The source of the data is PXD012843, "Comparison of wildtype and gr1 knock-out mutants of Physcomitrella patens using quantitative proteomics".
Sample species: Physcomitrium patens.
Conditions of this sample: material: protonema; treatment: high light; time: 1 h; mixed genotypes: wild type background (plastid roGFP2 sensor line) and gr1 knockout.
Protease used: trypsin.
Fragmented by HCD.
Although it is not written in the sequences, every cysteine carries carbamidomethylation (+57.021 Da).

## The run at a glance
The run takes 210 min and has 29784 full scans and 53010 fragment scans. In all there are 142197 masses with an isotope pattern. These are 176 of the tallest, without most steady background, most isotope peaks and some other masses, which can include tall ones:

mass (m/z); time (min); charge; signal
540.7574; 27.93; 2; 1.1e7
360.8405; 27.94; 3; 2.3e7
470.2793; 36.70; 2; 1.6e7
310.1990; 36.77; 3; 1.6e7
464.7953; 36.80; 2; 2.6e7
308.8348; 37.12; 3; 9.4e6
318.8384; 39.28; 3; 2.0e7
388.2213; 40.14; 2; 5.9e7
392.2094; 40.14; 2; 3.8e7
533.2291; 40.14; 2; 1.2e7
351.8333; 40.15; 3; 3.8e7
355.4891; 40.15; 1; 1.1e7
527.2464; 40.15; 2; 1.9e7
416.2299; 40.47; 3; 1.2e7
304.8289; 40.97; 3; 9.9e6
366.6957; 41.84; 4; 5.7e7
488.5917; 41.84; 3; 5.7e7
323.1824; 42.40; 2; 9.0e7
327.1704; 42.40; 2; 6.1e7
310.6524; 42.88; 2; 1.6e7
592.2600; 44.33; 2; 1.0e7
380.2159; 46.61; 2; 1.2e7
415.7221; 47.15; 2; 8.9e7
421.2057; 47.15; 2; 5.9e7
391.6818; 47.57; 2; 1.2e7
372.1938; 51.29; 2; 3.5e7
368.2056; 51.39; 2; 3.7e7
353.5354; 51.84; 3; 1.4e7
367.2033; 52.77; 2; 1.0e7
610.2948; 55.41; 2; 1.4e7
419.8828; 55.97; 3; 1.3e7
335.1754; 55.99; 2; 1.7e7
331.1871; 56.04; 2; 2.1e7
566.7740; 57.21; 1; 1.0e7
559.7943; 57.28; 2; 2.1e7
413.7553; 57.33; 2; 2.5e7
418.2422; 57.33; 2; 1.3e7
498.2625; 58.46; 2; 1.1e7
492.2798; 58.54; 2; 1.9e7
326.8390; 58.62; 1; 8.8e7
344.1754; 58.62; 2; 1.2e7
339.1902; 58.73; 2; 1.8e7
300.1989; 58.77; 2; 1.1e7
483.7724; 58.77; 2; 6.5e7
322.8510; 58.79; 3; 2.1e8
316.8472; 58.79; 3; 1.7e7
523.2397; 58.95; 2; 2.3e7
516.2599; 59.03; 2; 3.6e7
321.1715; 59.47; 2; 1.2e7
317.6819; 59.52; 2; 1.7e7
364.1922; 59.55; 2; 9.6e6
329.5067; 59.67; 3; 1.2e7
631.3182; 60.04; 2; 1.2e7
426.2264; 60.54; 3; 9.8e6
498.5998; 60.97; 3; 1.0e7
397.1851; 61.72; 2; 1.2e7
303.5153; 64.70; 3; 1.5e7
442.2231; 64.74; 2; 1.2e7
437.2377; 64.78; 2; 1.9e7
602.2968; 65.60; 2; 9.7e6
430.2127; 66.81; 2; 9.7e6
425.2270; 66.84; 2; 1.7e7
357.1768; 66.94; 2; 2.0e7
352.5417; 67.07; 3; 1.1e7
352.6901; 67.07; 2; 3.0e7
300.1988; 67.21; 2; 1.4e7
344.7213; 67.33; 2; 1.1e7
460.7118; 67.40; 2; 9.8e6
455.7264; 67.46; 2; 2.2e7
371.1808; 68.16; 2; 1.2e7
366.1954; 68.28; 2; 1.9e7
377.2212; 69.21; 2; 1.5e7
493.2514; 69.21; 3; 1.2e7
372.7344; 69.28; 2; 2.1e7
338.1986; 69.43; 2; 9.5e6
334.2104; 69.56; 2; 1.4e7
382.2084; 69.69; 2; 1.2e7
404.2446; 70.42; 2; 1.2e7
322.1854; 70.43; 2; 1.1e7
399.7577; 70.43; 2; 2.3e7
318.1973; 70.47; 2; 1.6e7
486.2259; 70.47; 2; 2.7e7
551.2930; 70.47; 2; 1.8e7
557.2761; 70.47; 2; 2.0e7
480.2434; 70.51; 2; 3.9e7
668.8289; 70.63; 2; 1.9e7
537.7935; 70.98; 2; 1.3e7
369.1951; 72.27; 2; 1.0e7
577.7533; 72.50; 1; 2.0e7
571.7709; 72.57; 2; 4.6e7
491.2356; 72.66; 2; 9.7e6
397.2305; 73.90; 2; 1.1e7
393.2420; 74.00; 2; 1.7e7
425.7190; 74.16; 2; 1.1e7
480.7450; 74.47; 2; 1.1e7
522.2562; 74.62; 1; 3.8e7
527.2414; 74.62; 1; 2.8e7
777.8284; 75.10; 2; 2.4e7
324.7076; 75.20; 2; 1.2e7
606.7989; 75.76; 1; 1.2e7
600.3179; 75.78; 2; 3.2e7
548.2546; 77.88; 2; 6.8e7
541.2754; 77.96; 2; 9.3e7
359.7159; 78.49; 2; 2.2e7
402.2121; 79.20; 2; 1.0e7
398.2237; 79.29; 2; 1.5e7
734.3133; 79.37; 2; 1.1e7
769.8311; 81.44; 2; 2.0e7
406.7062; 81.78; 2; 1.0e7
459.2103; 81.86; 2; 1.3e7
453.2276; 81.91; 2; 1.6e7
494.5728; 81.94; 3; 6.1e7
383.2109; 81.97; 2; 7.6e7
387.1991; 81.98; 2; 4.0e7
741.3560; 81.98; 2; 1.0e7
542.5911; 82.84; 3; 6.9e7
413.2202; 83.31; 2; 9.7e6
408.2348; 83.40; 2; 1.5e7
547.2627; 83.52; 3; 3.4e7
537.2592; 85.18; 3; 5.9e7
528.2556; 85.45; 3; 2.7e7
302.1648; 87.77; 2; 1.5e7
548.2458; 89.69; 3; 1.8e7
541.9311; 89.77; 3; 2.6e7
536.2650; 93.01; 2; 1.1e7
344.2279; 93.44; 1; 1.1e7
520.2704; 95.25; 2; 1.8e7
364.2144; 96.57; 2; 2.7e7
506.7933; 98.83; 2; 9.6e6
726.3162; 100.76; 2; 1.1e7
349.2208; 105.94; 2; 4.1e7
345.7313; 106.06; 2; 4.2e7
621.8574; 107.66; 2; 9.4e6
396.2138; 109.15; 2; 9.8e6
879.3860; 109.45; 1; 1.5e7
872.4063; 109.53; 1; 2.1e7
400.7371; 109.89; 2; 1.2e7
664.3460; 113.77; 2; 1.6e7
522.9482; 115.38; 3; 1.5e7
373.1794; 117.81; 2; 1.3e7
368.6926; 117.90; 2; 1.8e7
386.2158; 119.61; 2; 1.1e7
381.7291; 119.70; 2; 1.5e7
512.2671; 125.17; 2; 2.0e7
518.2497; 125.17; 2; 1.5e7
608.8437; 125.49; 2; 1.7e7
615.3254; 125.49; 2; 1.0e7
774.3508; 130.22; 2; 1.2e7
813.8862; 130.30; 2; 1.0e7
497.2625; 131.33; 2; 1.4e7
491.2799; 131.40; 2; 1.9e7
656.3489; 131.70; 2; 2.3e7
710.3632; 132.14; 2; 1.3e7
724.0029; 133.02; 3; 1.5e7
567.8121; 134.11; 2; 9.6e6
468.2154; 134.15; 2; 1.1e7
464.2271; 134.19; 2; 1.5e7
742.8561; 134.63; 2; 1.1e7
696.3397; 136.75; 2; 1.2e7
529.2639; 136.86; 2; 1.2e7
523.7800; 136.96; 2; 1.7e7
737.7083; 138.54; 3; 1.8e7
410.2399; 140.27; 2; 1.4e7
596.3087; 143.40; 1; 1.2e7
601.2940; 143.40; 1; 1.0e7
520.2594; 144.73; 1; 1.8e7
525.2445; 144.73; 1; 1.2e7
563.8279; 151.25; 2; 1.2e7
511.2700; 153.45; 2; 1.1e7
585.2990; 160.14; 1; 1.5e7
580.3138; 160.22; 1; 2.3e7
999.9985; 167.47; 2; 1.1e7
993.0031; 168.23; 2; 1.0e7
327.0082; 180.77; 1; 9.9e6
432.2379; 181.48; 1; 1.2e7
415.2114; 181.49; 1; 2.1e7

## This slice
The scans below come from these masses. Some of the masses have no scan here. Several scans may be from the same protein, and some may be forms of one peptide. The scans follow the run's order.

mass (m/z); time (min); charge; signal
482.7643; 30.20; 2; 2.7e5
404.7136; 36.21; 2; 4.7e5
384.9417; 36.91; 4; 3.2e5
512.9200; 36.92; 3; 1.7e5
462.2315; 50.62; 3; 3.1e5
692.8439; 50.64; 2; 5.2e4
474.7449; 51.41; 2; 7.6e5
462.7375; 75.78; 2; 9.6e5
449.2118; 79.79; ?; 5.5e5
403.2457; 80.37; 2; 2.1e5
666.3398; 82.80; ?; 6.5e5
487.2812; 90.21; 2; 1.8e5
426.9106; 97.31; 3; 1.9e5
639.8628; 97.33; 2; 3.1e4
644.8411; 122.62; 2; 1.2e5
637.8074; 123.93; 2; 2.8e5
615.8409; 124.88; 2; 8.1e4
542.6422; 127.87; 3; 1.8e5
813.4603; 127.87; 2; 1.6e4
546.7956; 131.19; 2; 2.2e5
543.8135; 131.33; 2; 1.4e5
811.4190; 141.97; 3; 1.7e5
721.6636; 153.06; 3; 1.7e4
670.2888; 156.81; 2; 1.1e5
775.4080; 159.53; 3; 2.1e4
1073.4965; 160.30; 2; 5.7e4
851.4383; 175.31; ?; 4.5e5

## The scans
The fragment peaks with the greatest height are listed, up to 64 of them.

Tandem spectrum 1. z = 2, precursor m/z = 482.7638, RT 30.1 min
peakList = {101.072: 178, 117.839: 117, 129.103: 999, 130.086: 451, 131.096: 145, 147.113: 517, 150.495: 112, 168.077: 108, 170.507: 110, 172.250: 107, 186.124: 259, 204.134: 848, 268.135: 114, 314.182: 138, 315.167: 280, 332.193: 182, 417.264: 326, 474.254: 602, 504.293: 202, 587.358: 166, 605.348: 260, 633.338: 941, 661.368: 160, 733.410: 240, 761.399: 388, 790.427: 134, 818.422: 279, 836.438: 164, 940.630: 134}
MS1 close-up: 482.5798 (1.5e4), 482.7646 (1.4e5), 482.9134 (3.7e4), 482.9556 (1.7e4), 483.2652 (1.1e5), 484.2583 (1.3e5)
Fragment matches:
129.103 → y1-H2O
633.338 → b5
204.134 → y2
474.254 → prec-NH3++
147.113 → y1
130.086 → y1-NH3
761.399 → b6
417.264 → b3
315.167 → y3-NH3
818.422 → b7
186.124 → y2-H2O
504.293 → b4
332.193 → y3
101.072 → imm Q
314.182 → y3-H2O
790.427 → a7
Rank 1: RFISEQGK - 99%

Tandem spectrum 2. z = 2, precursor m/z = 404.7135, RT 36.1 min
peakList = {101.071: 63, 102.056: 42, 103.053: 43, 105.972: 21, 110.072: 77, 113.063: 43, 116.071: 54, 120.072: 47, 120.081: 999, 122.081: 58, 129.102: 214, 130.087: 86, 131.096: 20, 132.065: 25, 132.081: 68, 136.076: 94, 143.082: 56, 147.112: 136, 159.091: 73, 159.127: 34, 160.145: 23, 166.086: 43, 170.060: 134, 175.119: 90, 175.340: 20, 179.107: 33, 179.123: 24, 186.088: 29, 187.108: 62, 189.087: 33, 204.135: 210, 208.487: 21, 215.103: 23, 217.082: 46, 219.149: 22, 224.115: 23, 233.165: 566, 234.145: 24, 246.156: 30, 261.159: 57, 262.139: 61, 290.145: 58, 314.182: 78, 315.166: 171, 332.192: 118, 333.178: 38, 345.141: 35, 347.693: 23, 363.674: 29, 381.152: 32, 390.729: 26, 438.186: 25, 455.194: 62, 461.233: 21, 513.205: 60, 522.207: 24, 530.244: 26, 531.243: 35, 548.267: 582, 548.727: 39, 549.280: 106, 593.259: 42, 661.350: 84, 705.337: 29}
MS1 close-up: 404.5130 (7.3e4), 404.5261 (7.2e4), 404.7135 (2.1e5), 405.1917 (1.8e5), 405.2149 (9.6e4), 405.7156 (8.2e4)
Against scan 1, this peptide measures about 156.10 Da lighter. Recurring here: scan 1's y1, y2 and y3. Moved by the same mass: scan 1's b3 to 261.159 (b2 here).
Fragment matches:
120.081 → imm F
548.267 → y5
233.165 → a2
129.102 → y1-H2O
204.135 → y2
315.166 → y3-NH3
147.112 → y1
332.192 → y3
130.087 → y1-NH3
661.350 → y6
314.182 → y3-H2O
101.071 → imm Q
187.108 → y2-NH3
261.159 → b2
217.082 → internal-SE
102.056 → imm E
345.141 → internal-SEQ
531.243 → y5-NH3
189.087 → internal-SE-CO
186.088 → internal-QG
461.233 → y4
Rank 1: FISEQGK - 99%

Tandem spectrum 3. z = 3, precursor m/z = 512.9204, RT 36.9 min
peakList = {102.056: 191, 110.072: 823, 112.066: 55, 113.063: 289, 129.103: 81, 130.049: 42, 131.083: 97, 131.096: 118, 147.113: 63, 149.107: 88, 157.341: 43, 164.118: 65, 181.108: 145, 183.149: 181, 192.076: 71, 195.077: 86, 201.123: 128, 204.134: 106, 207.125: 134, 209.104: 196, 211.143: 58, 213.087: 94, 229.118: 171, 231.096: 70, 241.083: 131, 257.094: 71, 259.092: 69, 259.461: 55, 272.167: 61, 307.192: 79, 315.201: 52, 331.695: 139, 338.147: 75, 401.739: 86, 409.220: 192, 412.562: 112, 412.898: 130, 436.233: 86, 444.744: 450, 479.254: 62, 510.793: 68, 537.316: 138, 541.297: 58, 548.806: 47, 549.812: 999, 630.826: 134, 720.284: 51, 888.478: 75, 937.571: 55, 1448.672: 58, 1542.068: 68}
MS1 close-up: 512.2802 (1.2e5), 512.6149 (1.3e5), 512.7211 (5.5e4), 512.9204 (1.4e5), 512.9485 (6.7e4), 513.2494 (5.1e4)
Fragment matches:
110.072 → imm H
102.056 → a1
537.316 → y5
630.826 → y11-H2O++
241.083 → b2-H2O
204.134 → y2
401.739 → y7++
129.103 → y1-H2O
231.096 → a2
259.092 → b2
510.793 → y9++
147.113 → y1
Rank 1: EEEEFAHKPHVGK - 99%

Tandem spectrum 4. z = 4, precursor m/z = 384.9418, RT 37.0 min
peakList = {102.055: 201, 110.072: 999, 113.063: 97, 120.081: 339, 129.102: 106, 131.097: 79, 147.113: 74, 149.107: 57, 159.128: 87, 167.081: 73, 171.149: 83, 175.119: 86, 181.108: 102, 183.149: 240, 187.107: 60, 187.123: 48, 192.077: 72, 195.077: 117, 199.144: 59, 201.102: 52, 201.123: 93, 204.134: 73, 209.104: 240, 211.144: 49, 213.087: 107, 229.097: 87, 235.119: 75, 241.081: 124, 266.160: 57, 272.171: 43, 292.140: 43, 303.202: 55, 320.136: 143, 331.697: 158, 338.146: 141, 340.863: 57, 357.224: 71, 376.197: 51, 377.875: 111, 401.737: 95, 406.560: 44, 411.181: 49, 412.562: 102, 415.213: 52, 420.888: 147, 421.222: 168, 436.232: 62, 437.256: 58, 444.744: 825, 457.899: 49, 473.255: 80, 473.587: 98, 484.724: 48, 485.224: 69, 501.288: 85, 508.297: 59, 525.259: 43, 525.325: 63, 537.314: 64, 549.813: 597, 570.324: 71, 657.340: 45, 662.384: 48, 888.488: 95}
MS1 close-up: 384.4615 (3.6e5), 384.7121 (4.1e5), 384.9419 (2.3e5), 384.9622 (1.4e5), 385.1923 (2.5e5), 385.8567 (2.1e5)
The same neutral mass as scan 3, at another charge and at about the same time. Shared peaks include scan 3's y1, y2, y5 and y7++.
Fragment matches:
110.072 → imm H
120.081 → imm F
102.055 → a1
241.081 → b2-H2O
129.102 → y1-H2O
401.737 → y7++
147.113 → y1
204.134 → y2
537.314 → y5
187.107 → y2-NH3
437.256 → y8++
340.863 → y9+++
303.202 → y3
Rank 1: EEEEFAHKPHVGK - 99%

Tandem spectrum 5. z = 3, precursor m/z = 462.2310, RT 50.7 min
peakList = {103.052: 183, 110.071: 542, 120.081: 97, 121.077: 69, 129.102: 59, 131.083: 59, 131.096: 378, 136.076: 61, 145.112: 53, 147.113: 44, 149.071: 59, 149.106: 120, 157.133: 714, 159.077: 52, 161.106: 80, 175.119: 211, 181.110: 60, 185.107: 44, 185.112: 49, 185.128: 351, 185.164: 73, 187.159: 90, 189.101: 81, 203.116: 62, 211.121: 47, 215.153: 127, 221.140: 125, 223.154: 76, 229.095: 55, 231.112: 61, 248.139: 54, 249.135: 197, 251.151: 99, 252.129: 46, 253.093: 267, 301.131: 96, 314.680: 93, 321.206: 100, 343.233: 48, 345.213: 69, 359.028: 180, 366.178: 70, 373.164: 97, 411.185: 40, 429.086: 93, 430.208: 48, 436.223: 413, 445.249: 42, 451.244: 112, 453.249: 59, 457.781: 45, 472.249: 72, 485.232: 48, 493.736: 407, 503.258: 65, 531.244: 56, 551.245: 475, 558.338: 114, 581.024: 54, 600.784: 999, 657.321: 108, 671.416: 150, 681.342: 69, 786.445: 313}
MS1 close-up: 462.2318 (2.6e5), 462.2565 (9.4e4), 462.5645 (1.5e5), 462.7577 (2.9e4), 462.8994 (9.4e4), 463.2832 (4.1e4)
Fragment matches:
600.784 → y11++
157.133 → a2
551.245 → y10++
436.223 → y8++
493.736 → y9++
185.128 → b2
175.119 → y1
657.321 → y12++
314.680 → y5++
472.249 → y4
Rank 1: ALVDDGGERPAER - 99%

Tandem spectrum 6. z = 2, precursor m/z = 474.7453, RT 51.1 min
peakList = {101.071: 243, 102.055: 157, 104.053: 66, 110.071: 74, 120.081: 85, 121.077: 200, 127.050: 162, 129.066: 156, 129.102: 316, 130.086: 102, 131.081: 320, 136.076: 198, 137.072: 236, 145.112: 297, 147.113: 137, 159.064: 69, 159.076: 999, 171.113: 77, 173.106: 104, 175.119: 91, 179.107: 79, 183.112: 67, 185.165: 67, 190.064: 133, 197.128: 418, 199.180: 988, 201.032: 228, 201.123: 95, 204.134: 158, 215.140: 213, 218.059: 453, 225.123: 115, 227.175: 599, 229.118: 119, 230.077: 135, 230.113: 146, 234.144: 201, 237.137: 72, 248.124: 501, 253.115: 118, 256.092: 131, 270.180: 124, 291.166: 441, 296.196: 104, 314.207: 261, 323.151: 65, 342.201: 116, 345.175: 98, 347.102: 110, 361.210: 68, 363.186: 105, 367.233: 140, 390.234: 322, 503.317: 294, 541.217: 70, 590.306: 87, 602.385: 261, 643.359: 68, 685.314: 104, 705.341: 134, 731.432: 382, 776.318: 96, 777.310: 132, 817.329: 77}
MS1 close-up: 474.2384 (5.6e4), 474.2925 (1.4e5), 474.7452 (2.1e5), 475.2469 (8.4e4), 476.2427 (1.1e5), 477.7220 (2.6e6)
Fragment matches:
218.059 → b2
291.166 → y3
731.432 → y7
390.234 → y4
129.102 → y1-H2O
503.317 → y5
602.385 → y6
204.134 → y2
102.055 → imm E
147.113 → y1
190.064 → a2
342.201 → internal-EVI
347.102 → b3
130.086 → y1-NH3
Rank 1: GCEVIVSGK - 99%

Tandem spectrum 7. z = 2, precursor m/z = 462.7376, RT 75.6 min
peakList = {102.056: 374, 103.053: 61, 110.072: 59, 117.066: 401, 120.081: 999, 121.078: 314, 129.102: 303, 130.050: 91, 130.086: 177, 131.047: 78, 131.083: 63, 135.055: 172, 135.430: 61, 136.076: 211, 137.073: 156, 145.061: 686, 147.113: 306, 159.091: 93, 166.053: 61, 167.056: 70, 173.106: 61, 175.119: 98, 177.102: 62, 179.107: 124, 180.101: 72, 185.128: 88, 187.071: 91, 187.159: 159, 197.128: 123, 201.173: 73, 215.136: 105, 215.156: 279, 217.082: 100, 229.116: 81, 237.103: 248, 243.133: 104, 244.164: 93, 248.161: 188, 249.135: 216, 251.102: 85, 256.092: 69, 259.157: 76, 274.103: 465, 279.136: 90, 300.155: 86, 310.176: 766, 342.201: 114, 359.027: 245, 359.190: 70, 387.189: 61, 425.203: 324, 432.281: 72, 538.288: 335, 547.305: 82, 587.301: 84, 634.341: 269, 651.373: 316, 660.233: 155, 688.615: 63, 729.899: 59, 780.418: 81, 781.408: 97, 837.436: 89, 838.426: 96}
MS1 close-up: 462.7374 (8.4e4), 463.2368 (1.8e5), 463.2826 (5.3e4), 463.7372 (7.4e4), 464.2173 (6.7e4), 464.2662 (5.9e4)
Fragment matches:
310.176 → y2
145.061 → b2
274.103 → b3
117.066 → a2
102.056 → imm E
538.288 → y4
425.203 → y3
651.373 → y5
147.113 → y1
129.102 → y1-H2O
634.341 → y5-NH3
136.076 → imm Y
130.086 → y1-NH3
342.201 → internal-IID
243.133 → internal-EI
187.071 → internal-GE
837.436 → y7
300.155 → internal-GEI
229.116 → internal-ID
780.418 → y6
359.190 → a4
256.092 → b3-H2O
387.189 → b4
Rank 1: SGEIIDYK - 99%

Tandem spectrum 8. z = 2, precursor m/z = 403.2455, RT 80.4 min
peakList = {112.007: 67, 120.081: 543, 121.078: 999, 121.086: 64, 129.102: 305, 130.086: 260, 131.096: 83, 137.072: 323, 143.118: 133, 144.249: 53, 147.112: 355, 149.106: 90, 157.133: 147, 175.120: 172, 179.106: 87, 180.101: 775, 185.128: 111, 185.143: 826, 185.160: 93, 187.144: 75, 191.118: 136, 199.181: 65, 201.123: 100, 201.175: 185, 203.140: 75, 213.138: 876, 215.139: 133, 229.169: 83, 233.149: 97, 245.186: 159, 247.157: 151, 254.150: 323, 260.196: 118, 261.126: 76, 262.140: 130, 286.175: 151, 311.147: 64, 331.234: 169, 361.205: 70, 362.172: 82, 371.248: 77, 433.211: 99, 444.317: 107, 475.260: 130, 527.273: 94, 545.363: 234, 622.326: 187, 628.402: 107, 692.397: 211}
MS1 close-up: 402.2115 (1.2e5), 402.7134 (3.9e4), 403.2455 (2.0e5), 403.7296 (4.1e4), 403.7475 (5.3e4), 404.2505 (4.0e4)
Fragment matches:
147.112 → y1
129.102 → y1-H2O
130.086 → y1-NH3
545.363 → y5
692.397 → y6
331.234 → y3
475.260 → b4
260.196 → y2
444.317 → y4
628.402 → y6-CH4SO
362.172 → b3
371.248 → prec-CH4SO++
261.126 → b2
Rank 1: LM(+15.99)TIAIK - 99%

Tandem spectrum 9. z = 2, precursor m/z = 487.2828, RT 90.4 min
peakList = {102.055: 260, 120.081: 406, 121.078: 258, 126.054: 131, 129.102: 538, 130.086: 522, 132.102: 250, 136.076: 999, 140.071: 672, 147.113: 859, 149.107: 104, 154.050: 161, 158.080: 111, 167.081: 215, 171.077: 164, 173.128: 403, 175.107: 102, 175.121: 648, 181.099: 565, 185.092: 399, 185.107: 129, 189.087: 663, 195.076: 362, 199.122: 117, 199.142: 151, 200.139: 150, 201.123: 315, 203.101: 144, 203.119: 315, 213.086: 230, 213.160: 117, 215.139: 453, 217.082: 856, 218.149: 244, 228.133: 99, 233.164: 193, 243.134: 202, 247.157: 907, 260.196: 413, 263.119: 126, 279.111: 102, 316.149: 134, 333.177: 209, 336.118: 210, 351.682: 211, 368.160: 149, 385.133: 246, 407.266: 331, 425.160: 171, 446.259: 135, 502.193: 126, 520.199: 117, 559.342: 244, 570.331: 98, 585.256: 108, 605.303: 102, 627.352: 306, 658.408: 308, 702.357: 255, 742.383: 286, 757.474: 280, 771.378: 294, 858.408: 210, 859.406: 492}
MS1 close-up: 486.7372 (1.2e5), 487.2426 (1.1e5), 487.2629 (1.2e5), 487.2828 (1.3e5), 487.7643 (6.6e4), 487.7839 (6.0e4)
Fragment matches:
147.113 → y1
217.082 → b2
189.087 → a2
129.102 → y1-H2O
130.086 → y1-NH3
201.123 → y2-NH3
658.408 → y6
757.474 → y7
102.055 → imm E
218.149 → y2
559.342 → y5
333.177 → y3
200.139 → y2-H2O
446.259 → y4
316.149 → b3
Rank 1: SEVVIIDAK - 99%

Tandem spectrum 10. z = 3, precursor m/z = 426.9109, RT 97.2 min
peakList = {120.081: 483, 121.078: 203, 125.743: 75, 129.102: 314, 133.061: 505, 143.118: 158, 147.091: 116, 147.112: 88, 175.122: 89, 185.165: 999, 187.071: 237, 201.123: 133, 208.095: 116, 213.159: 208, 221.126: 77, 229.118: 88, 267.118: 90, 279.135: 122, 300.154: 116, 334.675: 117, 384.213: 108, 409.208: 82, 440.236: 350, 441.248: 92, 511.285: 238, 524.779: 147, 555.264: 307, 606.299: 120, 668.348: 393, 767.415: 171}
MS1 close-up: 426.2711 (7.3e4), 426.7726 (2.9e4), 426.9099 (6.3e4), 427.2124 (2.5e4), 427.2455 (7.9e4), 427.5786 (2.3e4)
Fragment matches:
185.165 → a2
668.348 → y6
440.236 → y4
555.264 → y5
187.071 → internal-EG
213.159 → b2
767.415 → y7
524.779 → y10-H2O++
201.123 → internal-VE-CO
334.675 → y6++
300.154 → internal-EGL
384.213 → y7++
175.122 → y1
229.118 → internal-VE
Rank 1: LVEGLVLDHGAR - 99%

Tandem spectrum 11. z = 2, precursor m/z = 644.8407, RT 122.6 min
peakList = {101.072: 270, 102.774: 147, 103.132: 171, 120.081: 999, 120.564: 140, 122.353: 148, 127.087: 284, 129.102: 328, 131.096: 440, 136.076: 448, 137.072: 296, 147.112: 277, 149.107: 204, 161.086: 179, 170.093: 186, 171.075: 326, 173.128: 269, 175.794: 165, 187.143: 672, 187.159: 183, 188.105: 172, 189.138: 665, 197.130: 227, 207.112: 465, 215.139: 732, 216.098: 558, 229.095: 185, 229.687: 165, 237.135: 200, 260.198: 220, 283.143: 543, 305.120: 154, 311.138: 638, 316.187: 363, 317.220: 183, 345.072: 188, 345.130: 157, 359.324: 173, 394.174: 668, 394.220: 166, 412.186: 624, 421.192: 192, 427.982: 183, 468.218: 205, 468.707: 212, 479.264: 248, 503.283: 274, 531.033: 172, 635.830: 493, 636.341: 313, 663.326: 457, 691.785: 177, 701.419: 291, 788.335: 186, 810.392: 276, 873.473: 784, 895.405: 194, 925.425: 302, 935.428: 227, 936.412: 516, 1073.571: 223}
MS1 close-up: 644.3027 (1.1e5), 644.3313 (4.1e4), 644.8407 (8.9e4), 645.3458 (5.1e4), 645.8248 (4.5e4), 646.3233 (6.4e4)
Fragment matches:
873.473 → y8
216.098 → b2
635.830 → prec-H2O++
129.102 → y1-H2O
701.419 → y6
147.112 → y1
503.283 → y4
101.072 → a1
1073.571 → y10
260.198 → y2
188.105 → a2
Rank 1: QSTVGDVVNELK - 99%

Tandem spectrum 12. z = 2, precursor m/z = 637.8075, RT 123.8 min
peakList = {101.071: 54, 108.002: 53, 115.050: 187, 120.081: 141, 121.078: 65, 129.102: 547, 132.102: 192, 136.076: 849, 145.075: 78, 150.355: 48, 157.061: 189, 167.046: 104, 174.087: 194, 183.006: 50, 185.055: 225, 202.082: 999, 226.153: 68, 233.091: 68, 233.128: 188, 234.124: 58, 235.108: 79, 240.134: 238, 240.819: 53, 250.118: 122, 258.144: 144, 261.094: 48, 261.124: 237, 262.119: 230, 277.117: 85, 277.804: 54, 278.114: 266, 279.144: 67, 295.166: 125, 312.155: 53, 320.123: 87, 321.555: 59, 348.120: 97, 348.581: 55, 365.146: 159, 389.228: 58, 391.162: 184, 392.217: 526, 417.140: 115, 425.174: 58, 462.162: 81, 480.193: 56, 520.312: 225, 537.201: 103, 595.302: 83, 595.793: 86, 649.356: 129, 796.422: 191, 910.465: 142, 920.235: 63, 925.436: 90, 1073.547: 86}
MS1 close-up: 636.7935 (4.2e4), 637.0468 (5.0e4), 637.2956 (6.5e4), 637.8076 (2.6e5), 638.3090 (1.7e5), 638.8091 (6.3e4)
Fragment matches:
202.082 → b2
136.076 → imm Y
392.217 → y3
278.114 → internal-NY
240.134 → internal-EK-H2O
261.124 → internal-PY
262.119 → internal-NF
185.055 → b2-NH3
520.312 → y4
174.087 → a2
132.102 → y1
796.422 → y6
233.128 → internal-PY-CO
391.162 → internal-NFE
365.146 → b3
258.144 → internal-EK
910.465 → y7
120.081 → imm F
649.356 → y5
295.166 → y2
250.118 → internal-NY-CO
348.120 → b3-NH3
277.117 → internal-FE
462.162 → b4-NH3
234.124 → internal-NF-CO
Rank 1: SNYNFEKPYL - 99%

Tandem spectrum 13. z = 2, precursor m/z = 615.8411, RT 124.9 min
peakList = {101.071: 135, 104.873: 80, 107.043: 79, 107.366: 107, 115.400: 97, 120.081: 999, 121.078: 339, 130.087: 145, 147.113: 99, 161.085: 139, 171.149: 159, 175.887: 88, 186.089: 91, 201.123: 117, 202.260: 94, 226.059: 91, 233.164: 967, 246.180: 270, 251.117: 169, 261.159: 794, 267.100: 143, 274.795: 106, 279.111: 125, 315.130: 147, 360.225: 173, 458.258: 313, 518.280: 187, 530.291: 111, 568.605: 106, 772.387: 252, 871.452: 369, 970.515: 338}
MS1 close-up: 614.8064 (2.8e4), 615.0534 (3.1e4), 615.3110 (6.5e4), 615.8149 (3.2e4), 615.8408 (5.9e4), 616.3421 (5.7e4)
Fragment matches:
120.081 → imm F
233.164 → a2
261.159 → b2
871.452 → y8
970.515 → y9
458.258 → y4
246.180 → y2
772.387 → y7
360.225 → b3
315.130 → internal-DQA
130.087 → y1-NH3
101.071 → imm Q
147.113 → y1
Rank 1: FLVVDQAPDVK - 99%

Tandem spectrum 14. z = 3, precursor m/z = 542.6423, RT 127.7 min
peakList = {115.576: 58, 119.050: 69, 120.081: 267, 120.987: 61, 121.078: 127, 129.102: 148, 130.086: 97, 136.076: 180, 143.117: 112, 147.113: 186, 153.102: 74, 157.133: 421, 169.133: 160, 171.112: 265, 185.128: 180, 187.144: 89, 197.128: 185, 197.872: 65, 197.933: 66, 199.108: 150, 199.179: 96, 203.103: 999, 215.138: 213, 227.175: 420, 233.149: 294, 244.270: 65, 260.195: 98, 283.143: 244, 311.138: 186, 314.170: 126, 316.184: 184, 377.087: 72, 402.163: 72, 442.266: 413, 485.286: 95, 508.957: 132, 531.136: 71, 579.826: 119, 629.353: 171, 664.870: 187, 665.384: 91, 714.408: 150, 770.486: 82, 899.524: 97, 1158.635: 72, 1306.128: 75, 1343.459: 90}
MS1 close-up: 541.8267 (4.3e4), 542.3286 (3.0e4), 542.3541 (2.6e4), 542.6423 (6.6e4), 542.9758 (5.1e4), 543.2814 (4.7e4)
Fragment matches:
171.112 → a2
664.870 → y12++
147.113 → y1
629.353 → y11++
714.408 → y13++
199.108 → b2
129.102 → y1-H2O
508.957 → y14+++
579.826 → y10++
260.195 → y2
130.086 → y1-NH3
485.286 → y8-NH3++
187.144 → y3++
1158.635 → y10
Rank 1: TPVAVGDQLDKELLK - 99%

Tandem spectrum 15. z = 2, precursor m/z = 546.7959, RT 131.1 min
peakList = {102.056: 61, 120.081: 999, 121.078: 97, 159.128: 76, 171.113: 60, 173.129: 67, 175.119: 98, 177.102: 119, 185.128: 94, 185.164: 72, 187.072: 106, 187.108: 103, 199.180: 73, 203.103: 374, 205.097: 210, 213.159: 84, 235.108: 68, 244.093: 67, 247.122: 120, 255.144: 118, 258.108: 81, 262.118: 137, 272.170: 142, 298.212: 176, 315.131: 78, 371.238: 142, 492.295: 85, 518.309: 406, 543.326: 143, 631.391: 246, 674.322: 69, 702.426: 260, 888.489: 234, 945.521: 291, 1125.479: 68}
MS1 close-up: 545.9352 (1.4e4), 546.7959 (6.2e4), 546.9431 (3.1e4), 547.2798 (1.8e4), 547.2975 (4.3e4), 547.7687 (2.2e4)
Fragment matches:
120.081 → imm F
518.309 → y4
945.521 → y9
702.426 → y6
631.391 → y5
888.489 → y8
205.097 → b2
272.170 → y2
371.238 → y3
262.118 → b3
177.102 → a2
255.144 → y2-NH3
187.072 → internal-GE
175.119 → y1
185.128 → internal-AI
258.108 → internal-GEA
315.131 → internal-GGEA
244.093 → internal-GGE
102.056 → imm E
Rank 1: FGGEAIFVPR - 99%

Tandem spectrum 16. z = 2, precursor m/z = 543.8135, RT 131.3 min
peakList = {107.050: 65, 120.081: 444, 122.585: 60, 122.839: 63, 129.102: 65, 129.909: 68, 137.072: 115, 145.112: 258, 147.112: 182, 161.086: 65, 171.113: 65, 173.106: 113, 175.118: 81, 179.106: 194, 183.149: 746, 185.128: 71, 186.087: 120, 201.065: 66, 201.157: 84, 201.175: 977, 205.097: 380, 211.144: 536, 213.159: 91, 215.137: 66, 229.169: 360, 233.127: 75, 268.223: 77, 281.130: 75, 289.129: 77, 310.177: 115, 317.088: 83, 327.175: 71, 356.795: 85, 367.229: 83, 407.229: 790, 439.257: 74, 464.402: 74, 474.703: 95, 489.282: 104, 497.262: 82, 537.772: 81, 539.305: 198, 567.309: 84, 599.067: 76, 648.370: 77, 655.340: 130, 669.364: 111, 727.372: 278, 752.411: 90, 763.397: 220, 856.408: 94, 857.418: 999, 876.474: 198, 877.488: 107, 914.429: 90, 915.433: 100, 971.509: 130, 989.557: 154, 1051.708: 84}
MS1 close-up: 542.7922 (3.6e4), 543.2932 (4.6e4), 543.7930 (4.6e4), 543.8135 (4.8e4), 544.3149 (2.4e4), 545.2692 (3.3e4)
Fragment matches:
407.229 → y3
183.149 → a2
211.144 → b2
763.397 → y7
876.474 → y8
147.112 → y1
989.557 → y9
310.177 → y2
567.309 → b6
648.370 → y6
439.257 → b4
129.102 → y1-H2O
Rank 1: PLLDAGIPYK - 99%

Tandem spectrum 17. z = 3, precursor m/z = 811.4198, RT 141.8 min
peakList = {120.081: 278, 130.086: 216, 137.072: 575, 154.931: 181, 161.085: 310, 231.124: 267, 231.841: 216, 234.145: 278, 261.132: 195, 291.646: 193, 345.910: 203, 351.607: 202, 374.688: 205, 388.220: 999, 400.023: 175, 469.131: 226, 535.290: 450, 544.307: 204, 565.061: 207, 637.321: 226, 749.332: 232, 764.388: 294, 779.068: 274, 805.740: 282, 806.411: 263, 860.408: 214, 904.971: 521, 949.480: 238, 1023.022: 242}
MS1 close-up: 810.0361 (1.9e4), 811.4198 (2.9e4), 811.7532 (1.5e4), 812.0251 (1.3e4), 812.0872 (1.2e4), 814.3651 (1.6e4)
Fragment matches:
388.220 → y4
904.971 → y16++
535.290 → y5
764.388 → y13++
805.740 → prec-NH3+++
234.145 → y2
120.081 → imm F
779.068 → y21+++
1023.022 → b18++
949.480 → b17++
130.086 → y1-NH3
544.307 → y9++
Rank 1: PPVSNEPALPNNDRPLWFPGSK - 90%

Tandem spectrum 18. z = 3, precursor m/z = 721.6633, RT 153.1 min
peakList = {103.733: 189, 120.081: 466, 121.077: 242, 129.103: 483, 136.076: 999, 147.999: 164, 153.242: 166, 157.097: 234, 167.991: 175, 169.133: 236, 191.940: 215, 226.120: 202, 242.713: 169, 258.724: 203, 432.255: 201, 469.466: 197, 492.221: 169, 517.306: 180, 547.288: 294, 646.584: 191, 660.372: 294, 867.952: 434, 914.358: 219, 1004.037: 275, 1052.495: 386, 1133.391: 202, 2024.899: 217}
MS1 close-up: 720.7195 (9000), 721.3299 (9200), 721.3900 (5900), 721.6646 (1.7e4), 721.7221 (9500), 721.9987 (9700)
Fragment matches:
136.076 → imm Y
1052.495 → y9
547.288 → y5
660.372 → y6
914.358 → b9
432.255 → y4
Rank 1: DGYM(+15.99)ISSGSPVNDYIDSAVR picked at isotope +1 - 90%

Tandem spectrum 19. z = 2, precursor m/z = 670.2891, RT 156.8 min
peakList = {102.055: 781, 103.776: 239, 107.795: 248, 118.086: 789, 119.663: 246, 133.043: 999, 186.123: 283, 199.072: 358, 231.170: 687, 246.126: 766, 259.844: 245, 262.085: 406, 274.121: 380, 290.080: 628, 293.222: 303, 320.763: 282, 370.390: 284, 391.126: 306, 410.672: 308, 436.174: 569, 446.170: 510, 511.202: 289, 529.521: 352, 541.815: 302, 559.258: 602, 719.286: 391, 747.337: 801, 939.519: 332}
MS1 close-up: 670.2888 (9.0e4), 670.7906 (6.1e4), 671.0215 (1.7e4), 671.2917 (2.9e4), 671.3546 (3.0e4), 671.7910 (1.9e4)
Fragment matches:
133.043 → a1
118.086 → y1
102.055 → imm E
246.126 → a2
231.170 → y2
290.080 → internal-CE
559.258 → b5
446.170 → b4
262.085 → internal-CT
719.286 → b6
274.121 → b2
391.126 → internal-TCE
Rank 1: CIGDLCTCELV - 99%

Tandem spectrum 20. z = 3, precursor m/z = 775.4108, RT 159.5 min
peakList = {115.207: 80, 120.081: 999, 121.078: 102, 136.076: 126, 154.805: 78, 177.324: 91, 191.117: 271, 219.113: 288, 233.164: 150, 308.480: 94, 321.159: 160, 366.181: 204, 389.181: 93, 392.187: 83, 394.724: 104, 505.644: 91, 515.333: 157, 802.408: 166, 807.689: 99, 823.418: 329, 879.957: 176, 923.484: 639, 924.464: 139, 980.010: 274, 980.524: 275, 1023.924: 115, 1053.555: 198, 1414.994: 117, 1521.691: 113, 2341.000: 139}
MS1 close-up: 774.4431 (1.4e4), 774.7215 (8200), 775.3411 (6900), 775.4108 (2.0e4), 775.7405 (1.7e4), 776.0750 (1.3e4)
Fragment matches:
120.081 → imm F
923.484 → y17++
823.418 → y15++
219.113 → b2
980.010 → y18++
191.117 → a2
366.181 → b3
1053.555 → y19++
879.957 → y16++
802.408 → y8
515.333 → y5
136.076 → imm Y
Rank 1: FAFLSLGRPEYLQDGDVVAAR - 90%

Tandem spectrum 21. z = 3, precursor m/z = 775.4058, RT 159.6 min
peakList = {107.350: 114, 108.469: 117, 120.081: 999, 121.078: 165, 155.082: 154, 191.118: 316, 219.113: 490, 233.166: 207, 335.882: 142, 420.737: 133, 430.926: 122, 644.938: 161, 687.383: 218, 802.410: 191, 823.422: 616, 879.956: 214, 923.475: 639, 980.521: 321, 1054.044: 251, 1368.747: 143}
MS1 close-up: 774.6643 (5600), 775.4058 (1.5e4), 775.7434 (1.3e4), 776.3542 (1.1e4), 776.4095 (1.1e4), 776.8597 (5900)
Same precursor as scan 20 and at about the same time. The peaks in common include scan 20's b2, y8, y15++, y16++ and y17++.
Fragment matches:
120.081 → imm F
923.475 → y17++
823.422 → y15++
219.113 → b2
191.118 → a2
687.383 → y7
879.956 → y16++
802.410 → y8
Rank 1: FAFLSLGRPEYLQDGDVVAAR - 90%

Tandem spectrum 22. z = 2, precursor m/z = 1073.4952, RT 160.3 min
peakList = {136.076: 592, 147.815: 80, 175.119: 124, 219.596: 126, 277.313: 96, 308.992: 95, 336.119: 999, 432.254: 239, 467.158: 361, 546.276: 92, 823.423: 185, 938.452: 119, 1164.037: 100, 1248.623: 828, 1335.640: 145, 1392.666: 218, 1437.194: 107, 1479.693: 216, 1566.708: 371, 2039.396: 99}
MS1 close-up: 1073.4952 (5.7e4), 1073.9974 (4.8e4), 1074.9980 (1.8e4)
Fragment matches:
336.119 → b3
1248.623 → y11
136.076 → imm Y
1566.708 → y15
467.158 → b4
432.254 → y4
1392.666 → y13
1479.693 → y14
823.423 → y7
1335.640 → y12
175.119 → y1
938.452 → y8
Rank 1: DGYMISSGSPVNDYIDSAVR - 99%

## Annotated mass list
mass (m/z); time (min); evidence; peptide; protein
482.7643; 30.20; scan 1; RFISEQGK; rps18
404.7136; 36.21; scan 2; FISEQGK; rps18
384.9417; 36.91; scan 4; EEEEFAHKPHVGK; 30S ribosomal protein S3, chloroplastic (A9RVF7)
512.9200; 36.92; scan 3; EEEEFAHKPHVGK; 30S ribosomal protein S3, chloroplastic (A9RVF7)
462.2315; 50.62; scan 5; ALVDDGGERPAER; Uncharacterized protein (A0A2K1K439)
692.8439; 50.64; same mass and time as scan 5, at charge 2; ALVDDGGERPAER; Uncharacterized protein (A0A2K1K439)
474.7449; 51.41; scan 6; GCEVIVSGK; 30S ribosomal protein S3, chloroplastic (A9RVF7)
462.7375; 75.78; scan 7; SGEIIDYK; rps18
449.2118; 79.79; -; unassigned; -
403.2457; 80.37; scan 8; LM(+15.99)TIAIK; rps18
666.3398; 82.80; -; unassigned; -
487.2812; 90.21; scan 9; SEVVIIDAK; carotenoid 9,10-dioxygenase (A9RJA4)
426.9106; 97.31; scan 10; LVEGLVLDHGAR; Uncharacterized protein (A9SYM5)
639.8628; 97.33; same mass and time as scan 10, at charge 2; LVEGLVLDHGAR; Uncharacterized protein (A9SYM5)
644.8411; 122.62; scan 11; QSTVGDVVNELK; ubiquitinyl hydrolase 1 (A0A7I4A7G7)
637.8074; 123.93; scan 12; SNYNFEKPYL; GTP-binding nuclear protein (A9RUE9)
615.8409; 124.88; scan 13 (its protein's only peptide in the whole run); FLVVDQAPDVK; Uncharacterized protein (A0A2K1IN82) (rests on one peptide)
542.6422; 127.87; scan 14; TPVAVGDQLDKELLK; Uncharacterized protein (A9SYM5)
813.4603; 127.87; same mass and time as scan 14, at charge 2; TPVAVGDQLDKELLK; Uncharacterized protein (A9SYM5)
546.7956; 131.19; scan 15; FGGEAIFVPR; carotenoid 9,10-dioxygenase (A9RJA4)
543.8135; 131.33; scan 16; PLLDAGIPYK; UspA domain-containing protein (A0A2K1J435)
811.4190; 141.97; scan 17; PPVSNEPALPNNDRPLWFPGSK; Chlorophyll a-b binding protein, chloroplastic (A0A2K1K0C7)
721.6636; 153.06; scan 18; DGYM(+15.99)ISSGSPVNDYIDSAVR picked at isotope +1; 30S ribosomal protein S3, chloroplastic (A9RVF7)
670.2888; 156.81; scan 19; CIGDLCTCELV; Uncharacterized protein (A0A2K1K439)
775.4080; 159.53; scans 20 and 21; FAFLSLGRPEYLQDGDVVAAR; ubiquitinyl hydrolase 1 (A0A7I4A7G7)
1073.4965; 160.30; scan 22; DGYMISSGSPVNDYIDSAVR; 30S ribosomal protein S3, chloroplastic (A9RVF7)
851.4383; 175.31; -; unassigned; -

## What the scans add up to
- Scans 1, 2, 7 and 8: 4 peptides of Small ribosomal subunit protein bS18c (rps18, Q6YXM4). These scans cover residues 21-28, 35-42 and 58-64 of its 79 residues.
- Scans 3, 4, 6, 18 and 22: 3 peptides of 30S ribosomal protein S3, chloroplastic (LOC112284237, A9RVF7). These scans cover residues 133-141, 154-173 and 215-227 of its 230 residues.
- Scans 5 and 19: 2 peptides of Uncharacterized protein (PHYPA_013027, A0A2K1K439). These scans cover residues 30-42 and 95-105 of its 105 residues.
- Scans 9 and 15: 2 peptides of carotenoid 9,10-dioxygenase (LOC112275097, A9RJA4). These scans cover residues 462-471 and 496-504 of its 538 residues.
- Scans 10 and 14: 2 peptides of Uncharacterized protein (LOC112288798, A9SYM5). These scans cover residues 138-152 and 209-220 of its 534 residues.
- Scans 11, 20 and 21: 2 peptides of ubiquitinyl hydrolase 1 (LOC112288942, A0A7I4A7G7). These scans cover residues 927-938 and 1054-1074 of its 1118 residues.